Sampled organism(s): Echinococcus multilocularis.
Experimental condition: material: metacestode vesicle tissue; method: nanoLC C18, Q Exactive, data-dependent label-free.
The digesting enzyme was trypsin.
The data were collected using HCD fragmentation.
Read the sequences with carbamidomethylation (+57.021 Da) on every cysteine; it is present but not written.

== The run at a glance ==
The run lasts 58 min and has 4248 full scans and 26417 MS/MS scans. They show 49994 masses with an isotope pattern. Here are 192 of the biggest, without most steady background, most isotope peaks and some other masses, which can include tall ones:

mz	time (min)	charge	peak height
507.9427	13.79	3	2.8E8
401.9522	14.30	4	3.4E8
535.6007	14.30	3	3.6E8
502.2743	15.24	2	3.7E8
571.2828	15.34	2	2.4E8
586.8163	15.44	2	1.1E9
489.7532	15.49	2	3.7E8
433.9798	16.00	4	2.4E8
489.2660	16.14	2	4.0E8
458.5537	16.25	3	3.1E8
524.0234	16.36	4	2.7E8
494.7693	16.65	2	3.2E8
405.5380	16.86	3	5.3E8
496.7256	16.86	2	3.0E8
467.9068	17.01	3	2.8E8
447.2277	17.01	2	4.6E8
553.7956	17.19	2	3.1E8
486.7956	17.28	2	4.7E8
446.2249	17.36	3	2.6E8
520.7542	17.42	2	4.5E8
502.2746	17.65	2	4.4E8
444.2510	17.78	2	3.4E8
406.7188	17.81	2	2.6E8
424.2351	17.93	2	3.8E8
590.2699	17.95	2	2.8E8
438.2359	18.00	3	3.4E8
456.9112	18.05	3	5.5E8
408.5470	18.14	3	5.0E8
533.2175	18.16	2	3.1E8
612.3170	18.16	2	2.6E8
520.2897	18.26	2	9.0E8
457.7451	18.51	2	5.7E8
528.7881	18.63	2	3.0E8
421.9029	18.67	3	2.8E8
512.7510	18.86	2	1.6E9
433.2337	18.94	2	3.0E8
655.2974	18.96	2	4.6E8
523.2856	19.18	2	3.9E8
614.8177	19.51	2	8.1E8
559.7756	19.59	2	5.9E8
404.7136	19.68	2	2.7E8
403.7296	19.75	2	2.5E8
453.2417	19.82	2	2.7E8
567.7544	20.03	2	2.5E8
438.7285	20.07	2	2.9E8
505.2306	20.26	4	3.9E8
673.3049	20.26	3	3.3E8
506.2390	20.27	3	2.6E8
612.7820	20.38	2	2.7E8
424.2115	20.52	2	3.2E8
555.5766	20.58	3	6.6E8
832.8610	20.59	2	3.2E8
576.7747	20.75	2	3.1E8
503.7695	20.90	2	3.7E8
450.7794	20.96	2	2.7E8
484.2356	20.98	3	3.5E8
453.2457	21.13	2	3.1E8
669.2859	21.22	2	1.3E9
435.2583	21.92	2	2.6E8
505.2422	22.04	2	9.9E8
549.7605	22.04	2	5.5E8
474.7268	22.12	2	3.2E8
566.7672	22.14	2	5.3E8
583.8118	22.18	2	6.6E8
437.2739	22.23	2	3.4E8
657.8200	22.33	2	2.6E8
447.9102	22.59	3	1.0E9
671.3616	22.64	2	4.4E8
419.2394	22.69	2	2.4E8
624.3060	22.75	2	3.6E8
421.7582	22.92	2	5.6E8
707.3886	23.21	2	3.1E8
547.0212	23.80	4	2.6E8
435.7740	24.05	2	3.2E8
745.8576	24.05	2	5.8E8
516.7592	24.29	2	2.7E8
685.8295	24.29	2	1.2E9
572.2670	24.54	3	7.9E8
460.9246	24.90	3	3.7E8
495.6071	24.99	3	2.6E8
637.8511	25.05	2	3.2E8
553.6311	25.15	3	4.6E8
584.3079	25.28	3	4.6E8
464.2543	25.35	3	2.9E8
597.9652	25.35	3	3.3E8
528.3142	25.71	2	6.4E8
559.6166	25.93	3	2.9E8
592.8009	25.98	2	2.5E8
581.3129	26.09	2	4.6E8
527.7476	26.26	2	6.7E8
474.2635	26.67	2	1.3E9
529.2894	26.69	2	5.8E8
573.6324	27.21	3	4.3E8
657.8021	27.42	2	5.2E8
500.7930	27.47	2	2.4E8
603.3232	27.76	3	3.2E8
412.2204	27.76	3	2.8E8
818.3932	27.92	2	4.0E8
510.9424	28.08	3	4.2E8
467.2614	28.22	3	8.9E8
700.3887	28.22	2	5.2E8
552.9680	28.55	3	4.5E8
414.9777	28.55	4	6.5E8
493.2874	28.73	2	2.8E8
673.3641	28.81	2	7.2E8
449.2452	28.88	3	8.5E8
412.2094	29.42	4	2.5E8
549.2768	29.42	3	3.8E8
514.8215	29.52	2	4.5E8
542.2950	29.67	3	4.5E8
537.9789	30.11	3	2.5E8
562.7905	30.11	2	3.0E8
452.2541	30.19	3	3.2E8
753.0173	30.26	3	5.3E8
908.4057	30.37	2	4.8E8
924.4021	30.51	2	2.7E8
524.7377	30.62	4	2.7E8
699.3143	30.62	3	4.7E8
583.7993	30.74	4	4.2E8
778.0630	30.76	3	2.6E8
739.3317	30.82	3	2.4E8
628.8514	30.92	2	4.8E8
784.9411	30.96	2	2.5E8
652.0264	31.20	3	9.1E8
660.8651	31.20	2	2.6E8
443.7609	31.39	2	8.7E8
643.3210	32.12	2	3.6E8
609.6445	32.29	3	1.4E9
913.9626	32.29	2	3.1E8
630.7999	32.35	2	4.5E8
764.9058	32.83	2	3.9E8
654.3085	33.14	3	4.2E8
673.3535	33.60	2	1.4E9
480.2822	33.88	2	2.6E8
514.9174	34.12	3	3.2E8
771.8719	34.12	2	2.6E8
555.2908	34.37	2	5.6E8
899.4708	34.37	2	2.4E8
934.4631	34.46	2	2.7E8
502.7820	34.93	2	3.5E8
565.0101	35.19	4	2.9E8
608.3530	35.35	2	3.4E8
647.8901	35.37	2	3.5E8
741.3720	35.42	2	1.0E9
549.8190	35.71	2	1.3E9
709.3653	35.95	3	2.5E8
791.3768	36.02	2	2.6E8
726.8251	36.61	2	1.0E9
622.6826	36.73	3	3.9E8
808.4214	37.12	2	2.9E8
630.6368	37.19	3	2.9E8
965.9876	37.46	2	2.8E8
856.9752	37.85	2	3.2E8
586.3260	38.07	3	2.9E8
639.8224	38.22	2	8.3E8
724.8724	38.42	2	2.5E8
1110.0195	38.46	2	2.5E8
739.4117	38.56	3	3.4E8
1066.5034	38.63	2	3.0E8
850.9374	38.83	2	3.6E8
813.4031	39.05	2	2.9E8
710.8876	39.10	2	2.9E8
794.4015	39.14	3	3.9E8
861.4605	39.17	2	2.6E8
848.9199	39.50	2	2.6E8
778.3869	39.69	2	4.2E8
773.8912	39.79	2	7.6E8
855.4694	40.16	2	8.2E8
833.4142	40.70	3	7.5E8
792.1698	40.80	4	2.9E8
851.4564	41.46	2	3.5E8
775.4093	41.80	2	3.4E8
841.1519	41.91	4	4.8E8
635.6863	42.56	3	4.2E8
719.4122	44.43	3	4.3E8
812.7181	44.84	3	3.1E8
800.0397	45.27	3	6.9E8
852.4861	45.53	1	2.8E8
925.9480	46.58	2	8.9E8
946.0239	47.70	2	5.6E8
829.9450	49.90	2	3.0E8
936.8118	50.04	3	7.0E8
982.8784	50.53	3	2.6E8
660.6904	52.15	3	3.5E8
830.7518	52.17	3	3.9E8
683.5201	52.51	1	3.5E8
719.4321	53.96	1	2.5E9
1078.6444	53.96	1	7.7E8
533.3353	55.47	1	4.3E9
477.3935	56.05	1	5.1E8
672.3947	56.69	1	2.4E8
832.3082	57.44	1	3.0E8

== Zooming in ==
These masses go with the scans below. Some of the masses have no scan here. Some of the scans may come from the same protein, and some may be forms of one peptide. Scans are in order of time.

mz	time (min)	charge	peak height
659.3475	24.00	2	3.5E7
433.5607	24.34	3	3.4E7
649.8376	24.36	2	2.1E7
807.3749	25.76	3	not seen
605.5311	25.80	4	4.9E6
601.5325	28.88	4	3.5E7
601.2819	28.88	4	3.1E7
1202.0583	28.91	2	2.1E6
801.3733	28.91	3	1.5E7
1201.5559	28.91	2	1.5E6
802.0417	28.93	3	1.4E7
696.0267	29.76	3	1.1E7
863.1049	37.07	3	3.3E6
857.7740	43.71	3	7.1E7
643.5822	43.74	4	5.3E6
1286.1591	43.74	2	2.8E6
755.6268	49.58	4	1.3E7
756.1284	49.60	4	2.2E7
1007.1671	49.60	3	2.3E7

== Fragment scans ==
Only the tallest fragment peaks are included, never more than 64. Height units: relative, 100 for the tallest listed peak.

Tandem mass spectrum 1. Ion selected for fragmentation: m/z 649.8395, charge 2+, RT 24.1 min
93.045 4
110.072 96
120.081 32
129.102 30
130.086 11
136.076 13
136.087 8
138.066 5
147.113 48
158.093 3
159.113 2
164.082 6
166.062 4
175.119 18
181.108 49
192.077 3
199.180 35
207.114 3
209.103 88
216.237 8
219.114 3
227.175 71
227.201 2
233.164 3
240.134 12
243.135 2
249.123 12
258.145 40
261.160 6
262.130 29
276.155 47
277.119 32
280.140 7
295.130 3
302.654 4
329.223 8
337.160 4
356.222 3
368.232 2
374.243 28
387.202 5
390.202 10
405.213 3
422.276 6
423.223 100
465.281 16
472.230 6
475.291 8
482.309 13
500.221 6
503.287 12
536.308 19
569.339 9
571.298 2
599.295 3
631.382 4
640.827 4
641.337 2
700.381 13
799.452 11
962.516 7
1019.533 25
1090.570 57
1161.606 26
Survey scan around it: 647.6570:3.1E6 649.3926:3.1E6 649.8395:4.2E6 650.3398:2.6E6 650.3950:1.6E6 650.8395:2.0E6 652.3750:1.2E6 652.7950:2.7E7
Peak labels:
ion	m/z
imm H	110.072
imm Y	136.076
y1-NH3	158.093
y1	175.119
a2	181.108
b2	209.103
b3-H2O	262.130
b3	280.140
b4	337.160
y3-NH3	368.232
y4-NH3	465.281
a5	472.230
y4	482.309
b5	500.221
y5	569.339
a6	571.298
b6	599.295
precursor-H2O++	640.827
y6	700.381
y7	799.452
y8	962.516
y9	1019.533
y10	1090.570
y11	1161.606
Proposed peptides: {"HAAGYVMSPPLR": "99%"}

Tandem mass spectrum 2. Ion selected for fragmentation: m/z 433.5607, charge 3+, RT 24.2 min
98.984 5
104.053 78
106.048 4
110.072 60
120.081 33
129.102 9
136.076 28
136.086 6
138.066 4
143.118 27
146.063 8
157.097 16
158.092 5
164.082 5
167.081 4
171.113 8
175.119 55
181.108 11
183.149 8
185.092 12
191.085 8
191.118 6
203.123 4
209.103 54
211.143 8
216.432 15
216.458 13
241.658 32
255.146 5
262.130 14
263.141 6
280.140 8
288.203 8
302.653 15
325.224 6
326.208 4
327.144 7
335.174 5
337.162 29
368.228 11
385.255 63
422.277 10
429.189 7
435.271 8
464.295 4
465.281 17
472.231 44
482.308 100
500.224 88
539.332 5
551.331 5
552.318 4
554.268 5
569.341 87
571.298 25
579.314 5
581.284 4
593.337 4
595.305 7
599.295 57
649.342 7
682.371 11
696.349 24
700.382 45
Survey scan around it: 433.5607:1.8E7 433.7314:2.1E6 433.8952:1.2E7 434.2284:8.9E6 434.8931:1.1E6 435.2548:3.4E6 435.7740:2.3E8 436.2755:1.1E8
Same neutral mass as scan 1, in a different charge state and at about the same time. Recurring here: scan 1's b3, b4, b5, b6, y1, y4, y5 and y6.
Peak labels:
ion	m/z
imm M	104.053
imm H	110.072
imm Y	136.076
internal SP-CO	157.097
y1-NH3	158.092
internal SP-H2O	167.081
y1	175.119
a2	181.108
internal PL-CO	183.149
internal SP	185.092
b2	209.103
internal PL	211.143
y4++	241.658
b3-H2O	262.130
internal YV	263.141
b3	280.140
y2	288.203
b4	337.162
y3-NH3	368.228
y3	385.255
y4-H2O	464.295
y4-NH3	465.281
a5	472.231
y4	482.308
b5	500.224
y5-H2O	551.331
y5-NH3	552.318
y5	569.341
a6	571.298
b6-H2O	581.284
b6	599.295
y6-H2O	682.371
y6	700.382
Proposed peptides: {"HAAGYVMSPPLR": "99%"}

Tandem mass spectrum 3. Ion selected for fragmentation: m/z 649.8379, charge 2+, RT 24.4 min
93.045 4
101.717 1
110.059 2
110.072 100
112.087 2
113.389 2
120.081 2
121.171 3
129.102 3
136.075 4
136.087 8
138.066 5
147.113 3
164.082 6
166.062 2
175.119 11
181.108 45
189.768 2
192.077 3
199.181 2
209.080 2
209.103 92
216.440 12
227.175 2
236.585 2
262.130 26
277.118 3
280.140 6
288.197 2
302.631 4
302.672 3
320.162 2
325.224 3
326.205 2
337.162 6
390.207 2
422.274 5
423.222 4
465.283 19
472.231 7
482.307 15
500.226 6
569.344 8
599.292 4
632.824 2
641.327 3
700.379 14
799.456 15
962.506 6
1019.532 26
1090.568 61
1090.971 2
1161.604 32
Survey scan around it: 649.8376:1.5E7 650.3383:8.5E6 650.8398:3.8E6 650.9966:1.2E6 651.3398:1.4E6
Same neutral mass as scan 2, in a different charge state and at about the same time. Recurring here: scan 2's b3, b4, b5, b6, y1, y4, y5 and y6.
Peak labels:
ion	m/z
imm H	110.072
imm R-NH3	112.087
imm Y	136.075
y1	175.119
a2	181.108
b2	209.103
b3-H2O	262.130
b3	280.140
internal GYV	320.162
b4	337.162
y4-NH3	465.283
a5	472.231
y4	482.307
b5	500.226
y5	569.344
b6	599.292
precursor-NH3++	641.327
y6	700.379
y7	799.456
y8	962.506
y9	1019.532
y10	1090.568
y11	1161.604
Proposed peptides: {"HAAGYVMSPPLR": "99%"}

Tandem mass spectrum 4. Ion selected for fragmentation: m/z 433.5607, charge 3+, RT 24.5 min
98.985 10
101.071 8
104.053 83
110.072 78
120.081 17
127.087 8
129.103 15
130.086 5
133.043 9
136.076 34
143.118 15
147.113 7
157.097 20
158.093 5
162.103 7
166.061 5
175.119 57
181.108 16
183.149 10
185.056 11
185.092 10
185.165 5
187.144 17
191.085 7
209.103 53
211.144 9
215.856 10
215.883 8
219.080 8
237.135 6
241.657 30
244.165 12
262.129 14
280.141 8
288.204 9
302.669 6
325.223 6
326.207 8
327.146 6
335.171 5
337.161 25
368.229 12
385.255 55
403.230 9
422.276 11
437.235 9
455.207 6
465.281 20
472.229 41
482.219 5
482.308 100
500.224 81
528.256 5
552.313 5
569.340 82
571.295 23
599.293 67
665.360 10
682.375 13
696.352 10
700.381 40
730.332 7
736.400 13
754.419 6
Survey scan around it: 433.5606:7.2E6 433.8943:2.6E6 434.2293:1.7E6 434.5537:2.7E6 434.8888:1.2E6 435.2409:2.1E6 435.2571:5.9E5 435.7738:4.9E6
Same precursor as scan 2 and at about the same time. The peaks in common include scan 2's b6, y1, y2, y3, y4, y4++, y5 and y6.
Peak labels:
ion	m/z
imm M	104.053
imm H	110.072
imm Y	136.076
internal SP-CO	157.097
y1-NH3	158.093
y1	175.119
a2	181.108
internal PL-CO	183.149
internal SP	185.092
internal MS-CO	191.085
b2	209.103
internal PL	211.144
internal MS	219.080
y4++	241.657
b3-H2O	262.129
b3	280.141
y2	288.204
b4	337.161
y3-NH3	368.229
y3	385.255
y4-NH3	465.281
a5	472.229
b5-H2O	482.219
y4	482.308
b5	500.224
y5-NH3	552.313
y5	569.340
a6	571.295
b6	599.293
y6-H2O	682.375
y6	700.381
b7	730.332
Proposed peptides: {"HAAGYVMSPPLR": "99%"}

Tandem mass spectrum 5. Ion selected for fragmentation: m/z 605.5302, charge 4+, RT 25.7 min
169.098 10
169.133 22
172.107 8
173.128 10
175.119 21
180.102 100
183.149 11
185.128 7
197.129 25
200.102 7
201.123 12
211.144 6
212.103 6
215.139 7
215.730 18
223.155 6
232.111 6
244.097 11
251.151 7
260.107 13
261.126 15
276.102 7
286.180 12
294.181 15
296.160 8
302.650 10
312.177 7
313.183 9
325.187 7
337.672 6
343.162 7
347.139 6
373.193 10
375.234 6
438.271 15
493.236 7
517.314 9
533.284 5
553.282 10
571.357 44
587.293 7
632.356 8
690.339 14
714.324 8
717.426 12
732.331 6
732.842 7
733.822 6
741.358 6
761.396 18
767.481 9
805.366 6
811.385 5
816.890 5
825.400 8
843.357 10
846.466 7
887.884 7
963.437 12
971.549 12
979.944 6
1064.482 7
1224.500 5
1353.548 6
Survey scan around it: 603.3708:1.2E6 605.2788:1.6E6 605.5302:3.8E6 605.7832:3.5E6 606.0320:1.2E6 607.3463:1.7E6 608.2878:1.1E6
Peak labels:
ion	m/z
y3++	197.129
b2	261.126
y2	294.181
b3-CH4SO	325.187
internal M(+15.99)QA	347.139
b10++	533.284
y4	553.282
y5	690.339
y12++	733.822
b7-NH3	741.358
y6	805.366
y15++	887.884
y8	963.437
y17++	979.944
y9	1064.482
y11	1353.548
Proposed peptides: {"LM(+15.99)QALANGHLECTGTDHCVFK isolated at M+1": "98%"}

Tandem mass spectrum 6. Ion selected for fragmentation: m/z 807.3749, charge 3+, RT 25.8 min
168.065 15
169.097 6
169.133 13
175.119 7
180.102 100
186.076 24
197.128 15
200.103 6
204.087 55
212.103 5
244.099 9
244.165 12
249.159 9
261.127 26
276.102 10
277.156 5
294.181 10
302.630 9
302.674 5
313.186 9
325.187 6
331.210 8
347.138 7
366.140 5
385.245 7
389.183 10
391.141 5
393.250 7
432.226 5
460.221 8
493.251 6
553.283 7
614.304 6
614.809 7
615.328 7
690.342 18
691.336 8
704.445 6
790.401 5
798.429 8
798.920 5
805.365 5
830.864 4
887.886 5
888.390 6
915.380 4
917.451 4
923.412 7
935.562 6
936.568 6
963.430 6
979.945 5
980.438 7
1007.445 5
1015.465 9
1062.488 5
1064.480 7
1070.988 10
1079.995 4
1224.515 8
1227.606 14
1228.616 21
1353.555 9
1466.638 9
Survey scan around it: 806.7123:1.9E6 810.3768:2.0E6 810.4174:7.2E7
Peak labels:
ion	m/z
y3++	197.128
b2	261.127
y2-NH3	277.156
y2	294.181
internal QAL	313.186
b3-CH4SO	325.187
internal M(+15.99)QA	347.138
b3	389.183
y3	393.250
a4	432.226
b4	460.221
y4	553.283
y5	690.342
y6	805.365
y14++	830.864
y15++	887.886
y15++ M+1	888.390
y16++	923.412
y8	963.430
y17++	979.945
y17++ M+1	980.438
y18++	1015.465
y9	1064.480
y19-NH3++	1070.988
y10	1224.515
y11	1353.555
y12	1466.638
Proposed peptides: {"LM(+15.99)QALANGHLECTGTDHCVFK isolated at M+2": "99%"}

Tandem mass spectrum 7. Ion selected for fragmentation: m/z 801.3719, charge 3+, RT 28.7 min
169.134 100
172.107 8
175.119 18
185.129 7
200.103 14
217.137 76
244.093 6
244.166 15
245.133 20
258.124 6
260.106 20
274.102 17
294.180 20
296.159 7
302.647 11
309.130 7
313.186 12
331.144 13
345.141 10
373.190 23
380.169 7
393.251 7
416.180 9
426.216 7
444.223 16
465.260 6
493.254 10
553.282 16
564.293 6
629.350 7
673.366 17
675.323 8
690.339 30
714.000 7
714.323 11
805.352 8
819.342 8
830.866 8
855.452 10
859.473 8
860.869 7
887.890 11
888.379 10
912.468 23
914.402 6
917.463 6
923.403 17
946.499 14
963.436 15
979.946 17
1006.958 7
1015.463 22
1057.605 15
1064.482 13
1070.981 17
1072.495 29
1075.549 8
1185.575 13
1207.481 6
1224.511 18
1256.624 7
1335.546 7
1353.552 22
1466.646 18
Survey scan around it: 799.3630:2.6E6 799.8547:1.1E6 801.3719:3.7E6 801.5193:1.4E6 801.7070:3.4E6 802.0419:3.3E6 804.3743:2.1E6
Peak labels:
ion	m/z
internal QA-CO	172.107
internal AL	185.129
internal QA	200.103
a2	217.137
b2	245.133
internal MQ	260.106
internal GTD	274.102
y2	294.180
internal NGH	309.130
internal QAL	313.186
internal MQA	331.144
b3	373.190
internal ANGH	380.169
y3	393.251
b4-H2O	426.216
b4	444.223
y4	553.282
y5	690.339
y14++	830.866
y15++	887.890
y16-H2O++	914.402
y16++	923.403
y8	963.436
y17++	979.946
y18-NH3++	1006.958
y18++	1015.463
y9	1064.482
y19-NH3++	1070.981
y10-NH3	1207.481
y10	1224.511
y11-H2O	1335.546
y11	1353.552
y12	1466.646
Proposed peptides: {"LMQALANGHLECTGTDHCVFK": "99%"}

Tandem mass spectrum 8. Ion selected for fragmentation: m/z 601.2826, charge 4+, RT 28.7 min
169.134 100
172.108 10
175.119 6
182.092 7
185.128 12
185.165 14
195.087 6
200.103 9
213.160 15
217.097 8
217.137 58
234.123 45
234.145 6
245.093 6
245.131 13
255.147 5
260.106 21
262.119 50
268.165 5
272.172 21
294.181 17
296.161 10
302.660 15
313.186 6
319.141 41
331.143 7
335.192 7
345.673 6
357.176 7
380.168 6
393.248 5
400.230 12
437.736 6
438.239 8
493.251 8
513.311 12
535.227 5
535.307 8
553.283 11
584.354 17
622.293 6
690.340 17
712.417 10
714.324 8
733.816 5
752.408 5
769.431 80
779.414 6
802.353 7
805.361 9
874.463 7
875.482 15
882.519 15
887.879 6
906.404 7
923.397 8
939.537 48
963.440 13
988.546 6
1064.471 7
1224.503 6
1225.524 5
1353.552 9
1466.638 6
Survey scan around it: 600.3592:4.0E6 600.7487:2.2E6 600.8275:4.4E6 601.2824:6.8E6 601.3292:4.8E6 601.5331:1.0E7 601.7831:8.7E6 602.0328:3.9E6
The same neutral mass as scan 7, in a different charge state and at about the same time. Shared peaks include that scan's y5, y8, y9, y10, y11, y12, y15++ and y16++.
Peak labels:
ion	m/z
a2	217.137
b2	245.131
y2	294.181
internal QAL	313.186
internal MQA	331.143
y5++	345.673
internal ANGH	380.168
y3	393.248
y13+++	535.227
y4	553.283
y5	690.340
y12++	733.816
y13++	802.353
y6	805.361
y15++	887.879
y7	906.404
y16++	923.397
y8	963.440
y9	1064.471
y10	1224.503
y11	1353.552
y12	1466.638
Proposed peptides: {"LMQALANGHLECTGTDHCVFK": "99%"}

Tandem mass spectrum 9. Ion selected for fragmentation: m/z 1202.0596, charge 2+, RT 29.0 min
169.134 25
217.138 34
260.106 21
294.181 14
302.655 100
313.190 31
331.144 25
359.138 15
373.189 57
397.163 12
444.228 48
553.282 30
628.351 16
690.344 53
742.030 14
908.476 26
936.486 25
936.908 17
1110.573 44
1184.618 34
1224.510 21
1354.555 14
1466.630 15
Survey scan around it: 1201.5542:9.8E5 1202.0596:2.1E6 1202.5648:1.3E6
Peak labels:
ion	m/z
a2	217.138
internal MQ	260.106
y2	294.181
internal QAL	313.190
internal MQA	331.144
b3	373.189
internal HCV	397.163
b4	444.228
y4	553.282
b6	628.351
y5	690.344
a9	908.476
b9	936.486
y10	1224.510
y12	1466.630
Proposed peptides: {"LMQALANGHLECTGTDHCVFK isolated at M+1": "90%"}

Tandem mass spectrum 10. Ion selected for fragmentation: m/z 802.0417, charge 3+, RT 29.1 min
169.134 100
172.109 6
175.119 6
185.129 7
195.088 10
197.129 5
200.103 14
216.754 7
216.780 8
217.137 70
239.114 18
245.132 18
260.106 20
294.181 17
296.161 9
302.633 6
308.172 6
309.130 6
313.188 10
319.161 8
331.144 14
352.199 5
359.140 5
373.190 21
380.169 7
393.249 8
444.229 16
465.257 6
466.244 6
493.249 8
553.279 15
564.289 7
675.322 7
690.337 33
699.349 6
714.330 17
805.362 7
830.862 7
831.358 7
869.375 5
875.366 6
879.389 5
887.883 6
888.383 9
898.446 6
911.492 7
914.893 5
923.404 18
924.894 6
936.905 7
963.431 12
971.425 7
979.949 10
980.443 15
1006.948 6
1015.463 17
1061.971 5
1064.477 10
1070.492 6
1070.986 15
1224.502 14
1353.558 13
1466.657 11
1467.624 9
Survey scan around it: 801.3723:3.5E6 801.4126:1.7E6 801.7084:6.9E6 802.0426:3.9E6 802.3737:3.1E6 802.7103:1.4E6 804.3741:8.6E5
Peak labels:
ion	m/z
internal QA-CO	172.109
internal AL	185.129
internal GH	195.088
y3++	197.129
internal QA	200.103
a2	217.137
b2	245.132
internal MQ	260.106
y2	294.181
internal GHL	308.172
internal NGH	309.130
internal QAL	313.188
internal MQA	331.144
b3	373.190
internal ANGH	380.169
y3	393.249
b4	444.229
y4	553.279
y5	690.337
y6	805.362
y14++	830.862
y14++ M+1	831.358
y15++	887.883
y15++ M+1	888.383
y16-NH3++	914.893
y16++	923.404
y8	963.431
y17-NH3++	971.425
y17++	979.949
y17++ M+1	980.443
y18-NH3++	1006.948
y18++	1015.463
y9	1064.477
y19-H2O++	1070.492
y19-NH3++	1070.986
y10	1224.502
y11	1353.558
y12	1466.657
Proposed peptides: {"LMQALANGHLECTGTDHCVFK isolated at M+2": "99%"}

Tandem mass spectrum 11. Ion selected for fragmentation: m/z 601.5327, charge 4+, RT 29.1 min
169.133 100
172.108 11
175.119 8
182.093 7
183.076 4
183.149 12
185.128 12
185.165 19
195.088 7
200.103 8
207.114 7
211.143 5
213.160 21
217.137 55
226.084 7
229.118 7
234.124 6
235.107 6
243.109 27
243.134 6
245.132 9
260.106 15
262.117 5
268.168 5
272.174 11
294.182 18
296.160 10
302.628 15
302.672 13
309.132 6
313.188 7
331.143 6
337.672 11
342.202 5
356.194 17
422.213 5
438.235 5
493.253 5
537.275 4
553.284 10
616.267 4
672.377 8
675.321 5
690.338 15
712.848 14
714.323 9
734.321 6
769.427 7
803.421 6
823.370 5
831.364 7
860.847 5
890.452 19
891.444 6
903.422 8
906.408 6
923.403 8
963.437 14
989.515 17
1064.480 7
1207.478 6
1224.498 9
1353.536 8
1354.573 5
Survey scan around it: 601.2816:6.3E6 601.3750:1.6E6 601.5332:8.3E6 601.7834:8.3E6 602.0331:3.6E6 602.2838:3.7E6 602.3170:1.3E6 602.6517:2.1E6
Peak labels:
ion	m/z
a2	217.137
internal ANG	243.109
b2	245.132
y2	294.182
internal NGH	309.132
internal QAL	313.188
internal MQA	331.143
internal LANG	356.194
internal NGHL	422.213
y4	553.284
y5	690.338
y7	906.408
y16++	923.403
y8	963.437
y9	1064.480
y10-NH3	1207.478
y10	1224.498
y11	1353.536
Proposed peptides: {"LMQALANGHLECTGTDHCVFK isolated at M+1": "98%"}

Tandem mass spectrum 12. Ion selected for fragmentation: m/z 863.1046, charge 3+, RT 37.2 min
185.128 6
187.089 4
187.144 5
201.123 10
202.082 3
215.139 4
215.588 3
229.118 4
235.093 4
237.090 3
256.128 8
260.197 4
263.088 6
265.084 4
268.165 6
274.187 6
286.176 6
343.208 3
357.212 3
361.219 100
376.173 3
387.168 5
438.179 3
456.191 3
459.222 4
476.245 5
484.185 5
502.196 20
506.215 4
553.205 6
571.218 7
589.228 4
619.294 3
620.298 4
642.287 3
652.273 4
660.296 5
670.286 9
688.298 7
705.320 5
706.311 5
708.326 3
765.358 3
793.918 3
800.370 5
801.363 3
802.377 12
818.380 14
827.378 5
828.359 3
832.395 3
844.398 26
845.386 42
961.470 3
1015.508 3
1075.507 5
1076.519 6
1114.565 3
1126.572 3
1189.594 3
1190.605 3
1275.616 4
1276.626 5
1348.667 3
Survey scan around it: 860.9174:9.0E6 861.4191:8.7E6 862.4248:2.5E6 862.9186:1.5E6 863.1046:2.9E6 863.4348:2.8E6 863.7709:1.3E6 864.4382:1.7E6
Peak labels:
ion	m/z
b2	185.128
b3-H2O	268.165
b3	286.176
y15++	793.918
y10	1015.508
y11	1114.565
Proposed peptides: {"AITLADAANCPLYVVHVM(+15.99)SAGAAQK": "60%"}

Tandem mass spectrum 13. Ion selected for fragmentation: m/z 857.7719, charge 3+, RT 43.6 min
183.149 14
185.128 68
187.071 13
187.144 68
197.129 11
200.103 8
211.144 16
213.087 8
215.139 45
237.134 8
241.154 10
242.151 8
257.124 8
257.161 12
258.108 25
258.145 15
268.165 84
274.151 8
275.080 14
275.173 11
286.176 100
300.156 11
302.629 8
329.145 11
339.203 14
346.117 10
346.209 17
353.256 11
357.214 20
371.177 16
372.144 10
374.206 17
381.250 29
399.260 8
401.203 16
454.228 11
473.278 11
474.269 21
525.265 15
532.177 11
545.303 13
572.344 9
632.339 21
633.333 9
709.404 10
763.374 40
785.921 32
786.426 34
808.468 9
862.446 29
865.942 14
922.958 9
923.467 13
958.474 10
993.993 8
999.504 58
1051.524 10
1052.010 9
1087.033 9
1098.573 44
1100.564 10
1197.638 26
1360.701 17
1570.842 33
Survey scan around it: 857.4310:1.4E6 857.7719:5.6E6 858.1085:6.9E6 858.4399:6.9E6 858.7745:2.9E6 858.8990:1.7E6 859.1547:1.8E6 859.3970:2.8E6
Peak labels:
ion	m/z
internal PL-CO	183.149
b2	185.128
internal AD	187.071
internal IT-CO	187.144
internal IT-H2O	197.129
internal AQ	200.103
internal PL	211.144
internal IT	215.139
internal VH	237.134
internal AAN	257.124
y2-H2O	257.161
internal ADA	258.108
y2-NH3	258.145
b3-H2O	268.165
internal NC	275.080
y2	275.173
b3	286.176
internal LAD	300.156
internal ADAA	329.145
internal ANC	346.117
y3	346.209
internal CPL	371.177
internal PLY	374.206
b4-H2O	381.250
b4	399.260
internal TLAD	401.203
internal PLYV	473.278
y5	474.269
y6	545.303
internal PLYVV	572.344
y7	632.339
internal PLYVVH	709.404
y8	763.374
y15++	785.921
y15++ M+1	786.426
y9	862.446
y16++	865.942
y17++	922.958
y17++ M+1	923.467
y18++	958.474
y19++	993.993
y10	999.504
y20++	1051.524
y21++	1087.033
y11	1098.573
y12	1197.638
y13	1360.701
y15	1570.842
Proposed peptides: {"AITLADAANCPLYVVHVMSAGAAQK": "99%"}

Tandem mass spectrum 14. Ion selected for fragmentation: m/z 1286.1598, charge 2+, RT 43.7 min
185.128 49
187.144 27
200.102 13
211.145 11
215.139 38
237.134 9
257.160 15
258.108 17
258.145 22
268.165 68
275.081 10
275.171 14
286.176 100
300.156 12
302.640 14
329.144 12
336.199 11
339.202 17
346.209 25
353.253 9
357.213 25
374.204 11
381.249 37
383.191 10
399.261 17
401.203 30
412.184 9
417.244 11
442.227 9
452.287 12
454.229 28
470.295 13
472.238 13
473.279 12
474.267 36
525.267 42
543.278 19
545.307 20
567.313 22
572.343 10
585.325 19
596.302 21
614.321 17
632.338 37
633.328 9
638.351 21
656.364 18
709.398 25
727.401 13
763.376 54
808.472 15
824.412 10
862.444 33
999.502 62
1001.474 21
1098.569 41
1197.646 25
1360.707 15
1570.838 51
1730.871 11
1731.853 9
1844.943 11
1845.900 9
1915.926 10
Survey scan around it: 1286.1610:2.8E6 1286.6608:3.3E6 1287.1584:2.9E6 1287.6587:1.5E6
The same neutral mass as scan 13, in a different charge state and at about the same time. Recurring here: that scan's y7, y8, y9, y10, y11, y12, y13 and y15.
Peak labels:
ion	m/z
b2	185.128
internal IT-CO	187.144
internal AQ	200.102
internal PL	211.145
internal IT	215.139
internal VH	237.134
y2-H2O	257.160
internal ADA	258.108
y2-NH3	258.145
b3-H2O	268.165
internal NC	275.081
y2	275.171
b3	286.176
internal LAD	300.156
internal ADAA	329.144
y3	346.209
b4-H2O	381.249
b4	399.261
internal TLAD	401.203
y4	417.244
b5-H2O	452.287
b5	470.295
internal PLYV	473.279
y5	474.267
y6	545.307
b6-H2O	567.313
internal PLYVV	572.343
b6	585.325
y7-H2O	614.321
y7	632.338
b7-H2O	638.351
b7	656.364
b8-H2O	709.398
b8	727.401
y8	763.376
b9-NH3	824.412
y9	862.444
y10	999.502
b10	1001.474
y11	1098.569
y12	1197.646
y13	1360.707
y15	1570.838
y16	1730.871
Proposed peptides: {"AITLADAANCPLYVVHVMSAGAAQK": "99%"}

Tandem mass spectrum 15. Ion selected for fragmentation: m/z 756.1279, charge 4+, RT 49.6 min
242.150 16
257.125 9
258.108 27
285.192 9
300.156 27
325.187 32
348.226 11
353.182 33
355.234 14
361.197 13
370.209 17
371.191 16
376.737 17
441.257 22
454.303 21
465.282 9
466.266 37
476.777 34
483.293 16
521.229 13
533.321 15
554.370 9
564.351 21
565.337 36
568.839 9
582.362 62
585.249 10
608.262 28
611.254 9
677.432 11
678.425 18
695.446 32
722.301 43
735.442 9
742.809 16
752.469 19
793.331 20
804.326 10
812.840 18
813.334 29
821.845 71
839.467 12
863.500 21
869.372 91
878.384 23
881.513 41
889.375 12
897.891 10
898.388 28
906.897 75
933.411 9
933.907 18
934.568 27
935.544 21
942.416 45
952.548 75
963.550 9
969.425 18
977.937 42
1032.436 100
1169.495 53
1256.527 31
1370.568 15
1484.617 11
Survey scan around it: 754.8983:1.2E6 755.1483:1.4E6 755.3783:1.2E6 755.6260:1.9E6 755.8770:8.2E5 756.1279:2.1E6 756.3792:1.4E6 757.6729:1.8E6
Peak labels:
ion	m/z
internal AGI	242.150
b3	257.125
internal GEA	258.108
internal IGE	300.156
b4-NH3	353.182
internal AGIL	355.234
y2	361.197
b4	370.209
internal IGEA	371.191
b5-H2O	465.282
b5-NH3	466.266
b5	483.293
y3	521.229
a6	554.370
b6-H2O	564.351
b6-NH3	565.337
b6	582.362
y8++	585.249
y4	608.262
b7-H2O	677.432
b7-NH3	678.425
b7	695.446
y5	722.301
b8-NH3	735.442
y11++	742.809
b8	752.469
y12++	793.331
y13-H2O++	812.840
y13-NH3++	813.334
y13++	821.845
b9-H2O	863.500
y6	869.372
y14++	878.384
b9	881.513
y15-H2O++	897.891
y15-NH3++	898.388
y15++	906.897
y16-H2O++	933.411
y16-NH3++	933.907
y16++	942.416
b10	952.548
y17-NH3++	969.425
y17++	977.937
y7	1032.436
y8	1169.495
y9	1256.527
y10	1370.568
y11	1484.617
Proposed peptides: {"QAGILVIGEAIAAGLGTNNSHYFNSCWR isolated at M+2": "99%"}

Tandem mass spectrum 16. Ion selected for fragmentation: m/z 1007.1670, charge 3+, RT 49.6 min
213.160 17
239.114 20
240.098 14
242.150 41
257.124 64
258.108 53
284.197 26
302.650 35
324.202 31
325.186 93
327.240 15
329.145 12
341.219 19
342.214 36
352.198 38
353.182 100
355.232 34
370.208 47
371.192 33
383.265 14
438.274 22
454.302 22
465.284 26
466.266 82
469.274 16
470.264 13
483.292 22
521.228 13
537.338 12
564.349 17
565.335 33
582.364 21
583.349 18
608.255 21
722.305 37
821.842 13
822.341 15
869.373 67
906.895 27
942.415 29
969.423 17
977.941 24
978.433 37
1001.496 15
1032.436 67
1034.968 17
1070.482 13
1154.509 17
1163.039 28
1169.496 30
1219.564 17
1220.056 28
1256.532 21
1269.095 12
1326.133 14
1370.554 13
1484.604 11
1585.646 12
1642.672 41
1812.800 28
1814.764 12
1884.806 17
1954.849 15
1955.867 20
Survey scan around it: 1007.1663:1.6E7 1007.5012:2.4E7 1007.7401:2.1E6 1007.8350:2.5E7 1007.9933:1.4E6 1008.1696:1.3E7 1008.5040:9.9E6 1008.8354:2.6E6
Peak labels:
ion	m/z
internal LV	213.160
b3-H2O	239.114
b3-NH3	240.098
internal AGI	242.150
b3	257.124
internal GEA	258.108
internal GIL	284.197
a4	342.214
b4-H2O	352.198
b4-NH3	353.182
internal AGIL	355.232
b4	370.208
internal IGEA	371.192
internal GILV	383.265
b5-H2O	465.284
b5-NH3	466.266
b5	483.292
y3	521.228
b6-H2O	564.349
b6-NH3	565.335
b6	582.364
y4	608.255
y5	722.305
y13++	821.842
y13++ M+1	822.341
y6	869.373
y15++	906.895
y16++	942.415
y17-NH3++	969.423
y17++	977.941
precursor-NH3+++	1001.496
y7	1032.436
y21-NH3++	1154.509
y21++	1163.039
y8	1169.496
y22++	1219.564
y22++ M+1	1220.056
y9	1256.532
y23++	1269.095
y10	1370.554
y11	1484.604
y12	1585.646
y13	1642.672
y15	1812.800
y17	1954.849
y17 M+1	1955.867
Proposed peptides: {"QAGILVIGEAIAAGLGTNNSHYFNSCWR": "99%"}

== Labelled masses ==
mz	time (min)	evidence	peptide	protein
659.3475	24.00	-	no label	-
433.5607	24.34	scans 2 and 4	HAAGYVMSPPLR	dihydropyrimidinase (A0A068YBB3)
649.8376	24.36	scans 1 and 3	HAAGYVMSPPLR	dihydropyrimidinase (A0A068YBB3)
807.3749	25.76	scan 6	LM(+15.99)QALANGHLECTGTDHCVFK isolated at M+2	dihydropyrimidinase (A0A068YBB3)
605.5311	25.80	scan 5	LM(+15.99)QALANGHLECTGTDHCVFK isolated at M+1	dihydropyrimidinase (A0A068YBB3)
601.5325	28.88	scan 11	LMQALANGHLECTGTDHCVFK isolated at M+1	dihydropyrimidinase (A0A068YBB3)
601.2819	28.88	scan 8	LMQALANGHLECTGTDHCVFK	dihydropyrimidinase (A0A068YBB3)
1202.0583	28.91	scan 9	LMQALANGHLECTGTDHCVFK isolated at M+1	dihydropyrimidinase (A0A068YBB3)
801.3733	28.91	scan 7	LMQALANGHLECTGTDHCVFK	dihydropyrimidinase (A0A068YBB3)
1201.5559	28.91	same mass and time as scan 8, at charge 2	LMQALANGHLECTGTDHCVFK	dihydropyrimidinase (A0A068YBB3)
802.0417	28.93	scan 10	LMQALANGHLECTGTDHCVFK isolated at M+2	dihydropyrimidinase (A0A068YBB3)
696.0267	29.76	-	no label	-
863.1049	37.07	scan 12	AITLADAANCPLYVVHVM(+15.99)SAGAAQK (uncertain)	dihydropyrimidinase (A0A068YBB3), if the peptide is right
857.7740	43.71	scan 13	AITLADAANCPLYVVHVMSAGAAQK	dihydropyrimidinase (A0A068YBB3)
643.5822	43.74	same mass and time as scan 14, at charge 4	AITLADAANCPLYVVHVMSAGAAQK	dihydropyrimidinase (A0A068YBB3)
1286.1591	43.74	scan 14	AITLADAANCPLYVVHVMSAGAAQK	dihydropyrimidinase (A0A068YBB3)
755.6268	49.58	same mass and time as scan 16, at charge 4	QAGILVIGEAIAAGLGTNNSHYFNSCWR	dihydropyrimidinase (A0A068YBB3)
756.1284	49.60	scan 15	QAGILVIGEAIAAGLGTNNSHYFNSCWR isolated at M+2	dihydropyrimidinase (A0A068YBB3)
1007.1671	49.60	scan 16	QAGILVIGEAIAAGLGTNNSHYFNSCWR	dihydropyrimidinase (A0A068YBB3)

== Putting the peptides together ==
- Scans 1, 2, 3, 4, 5, 6, 7, 8, 9, 10, 11, 13, 14, 15 and 16: 4 peptides of dihydropyrimidinase (EmuJ_000953400, A0A068YBB3). These scans cover residues 246-270, 276-315 and 323-343 of its 594 residues. Scan 12 may belong here too.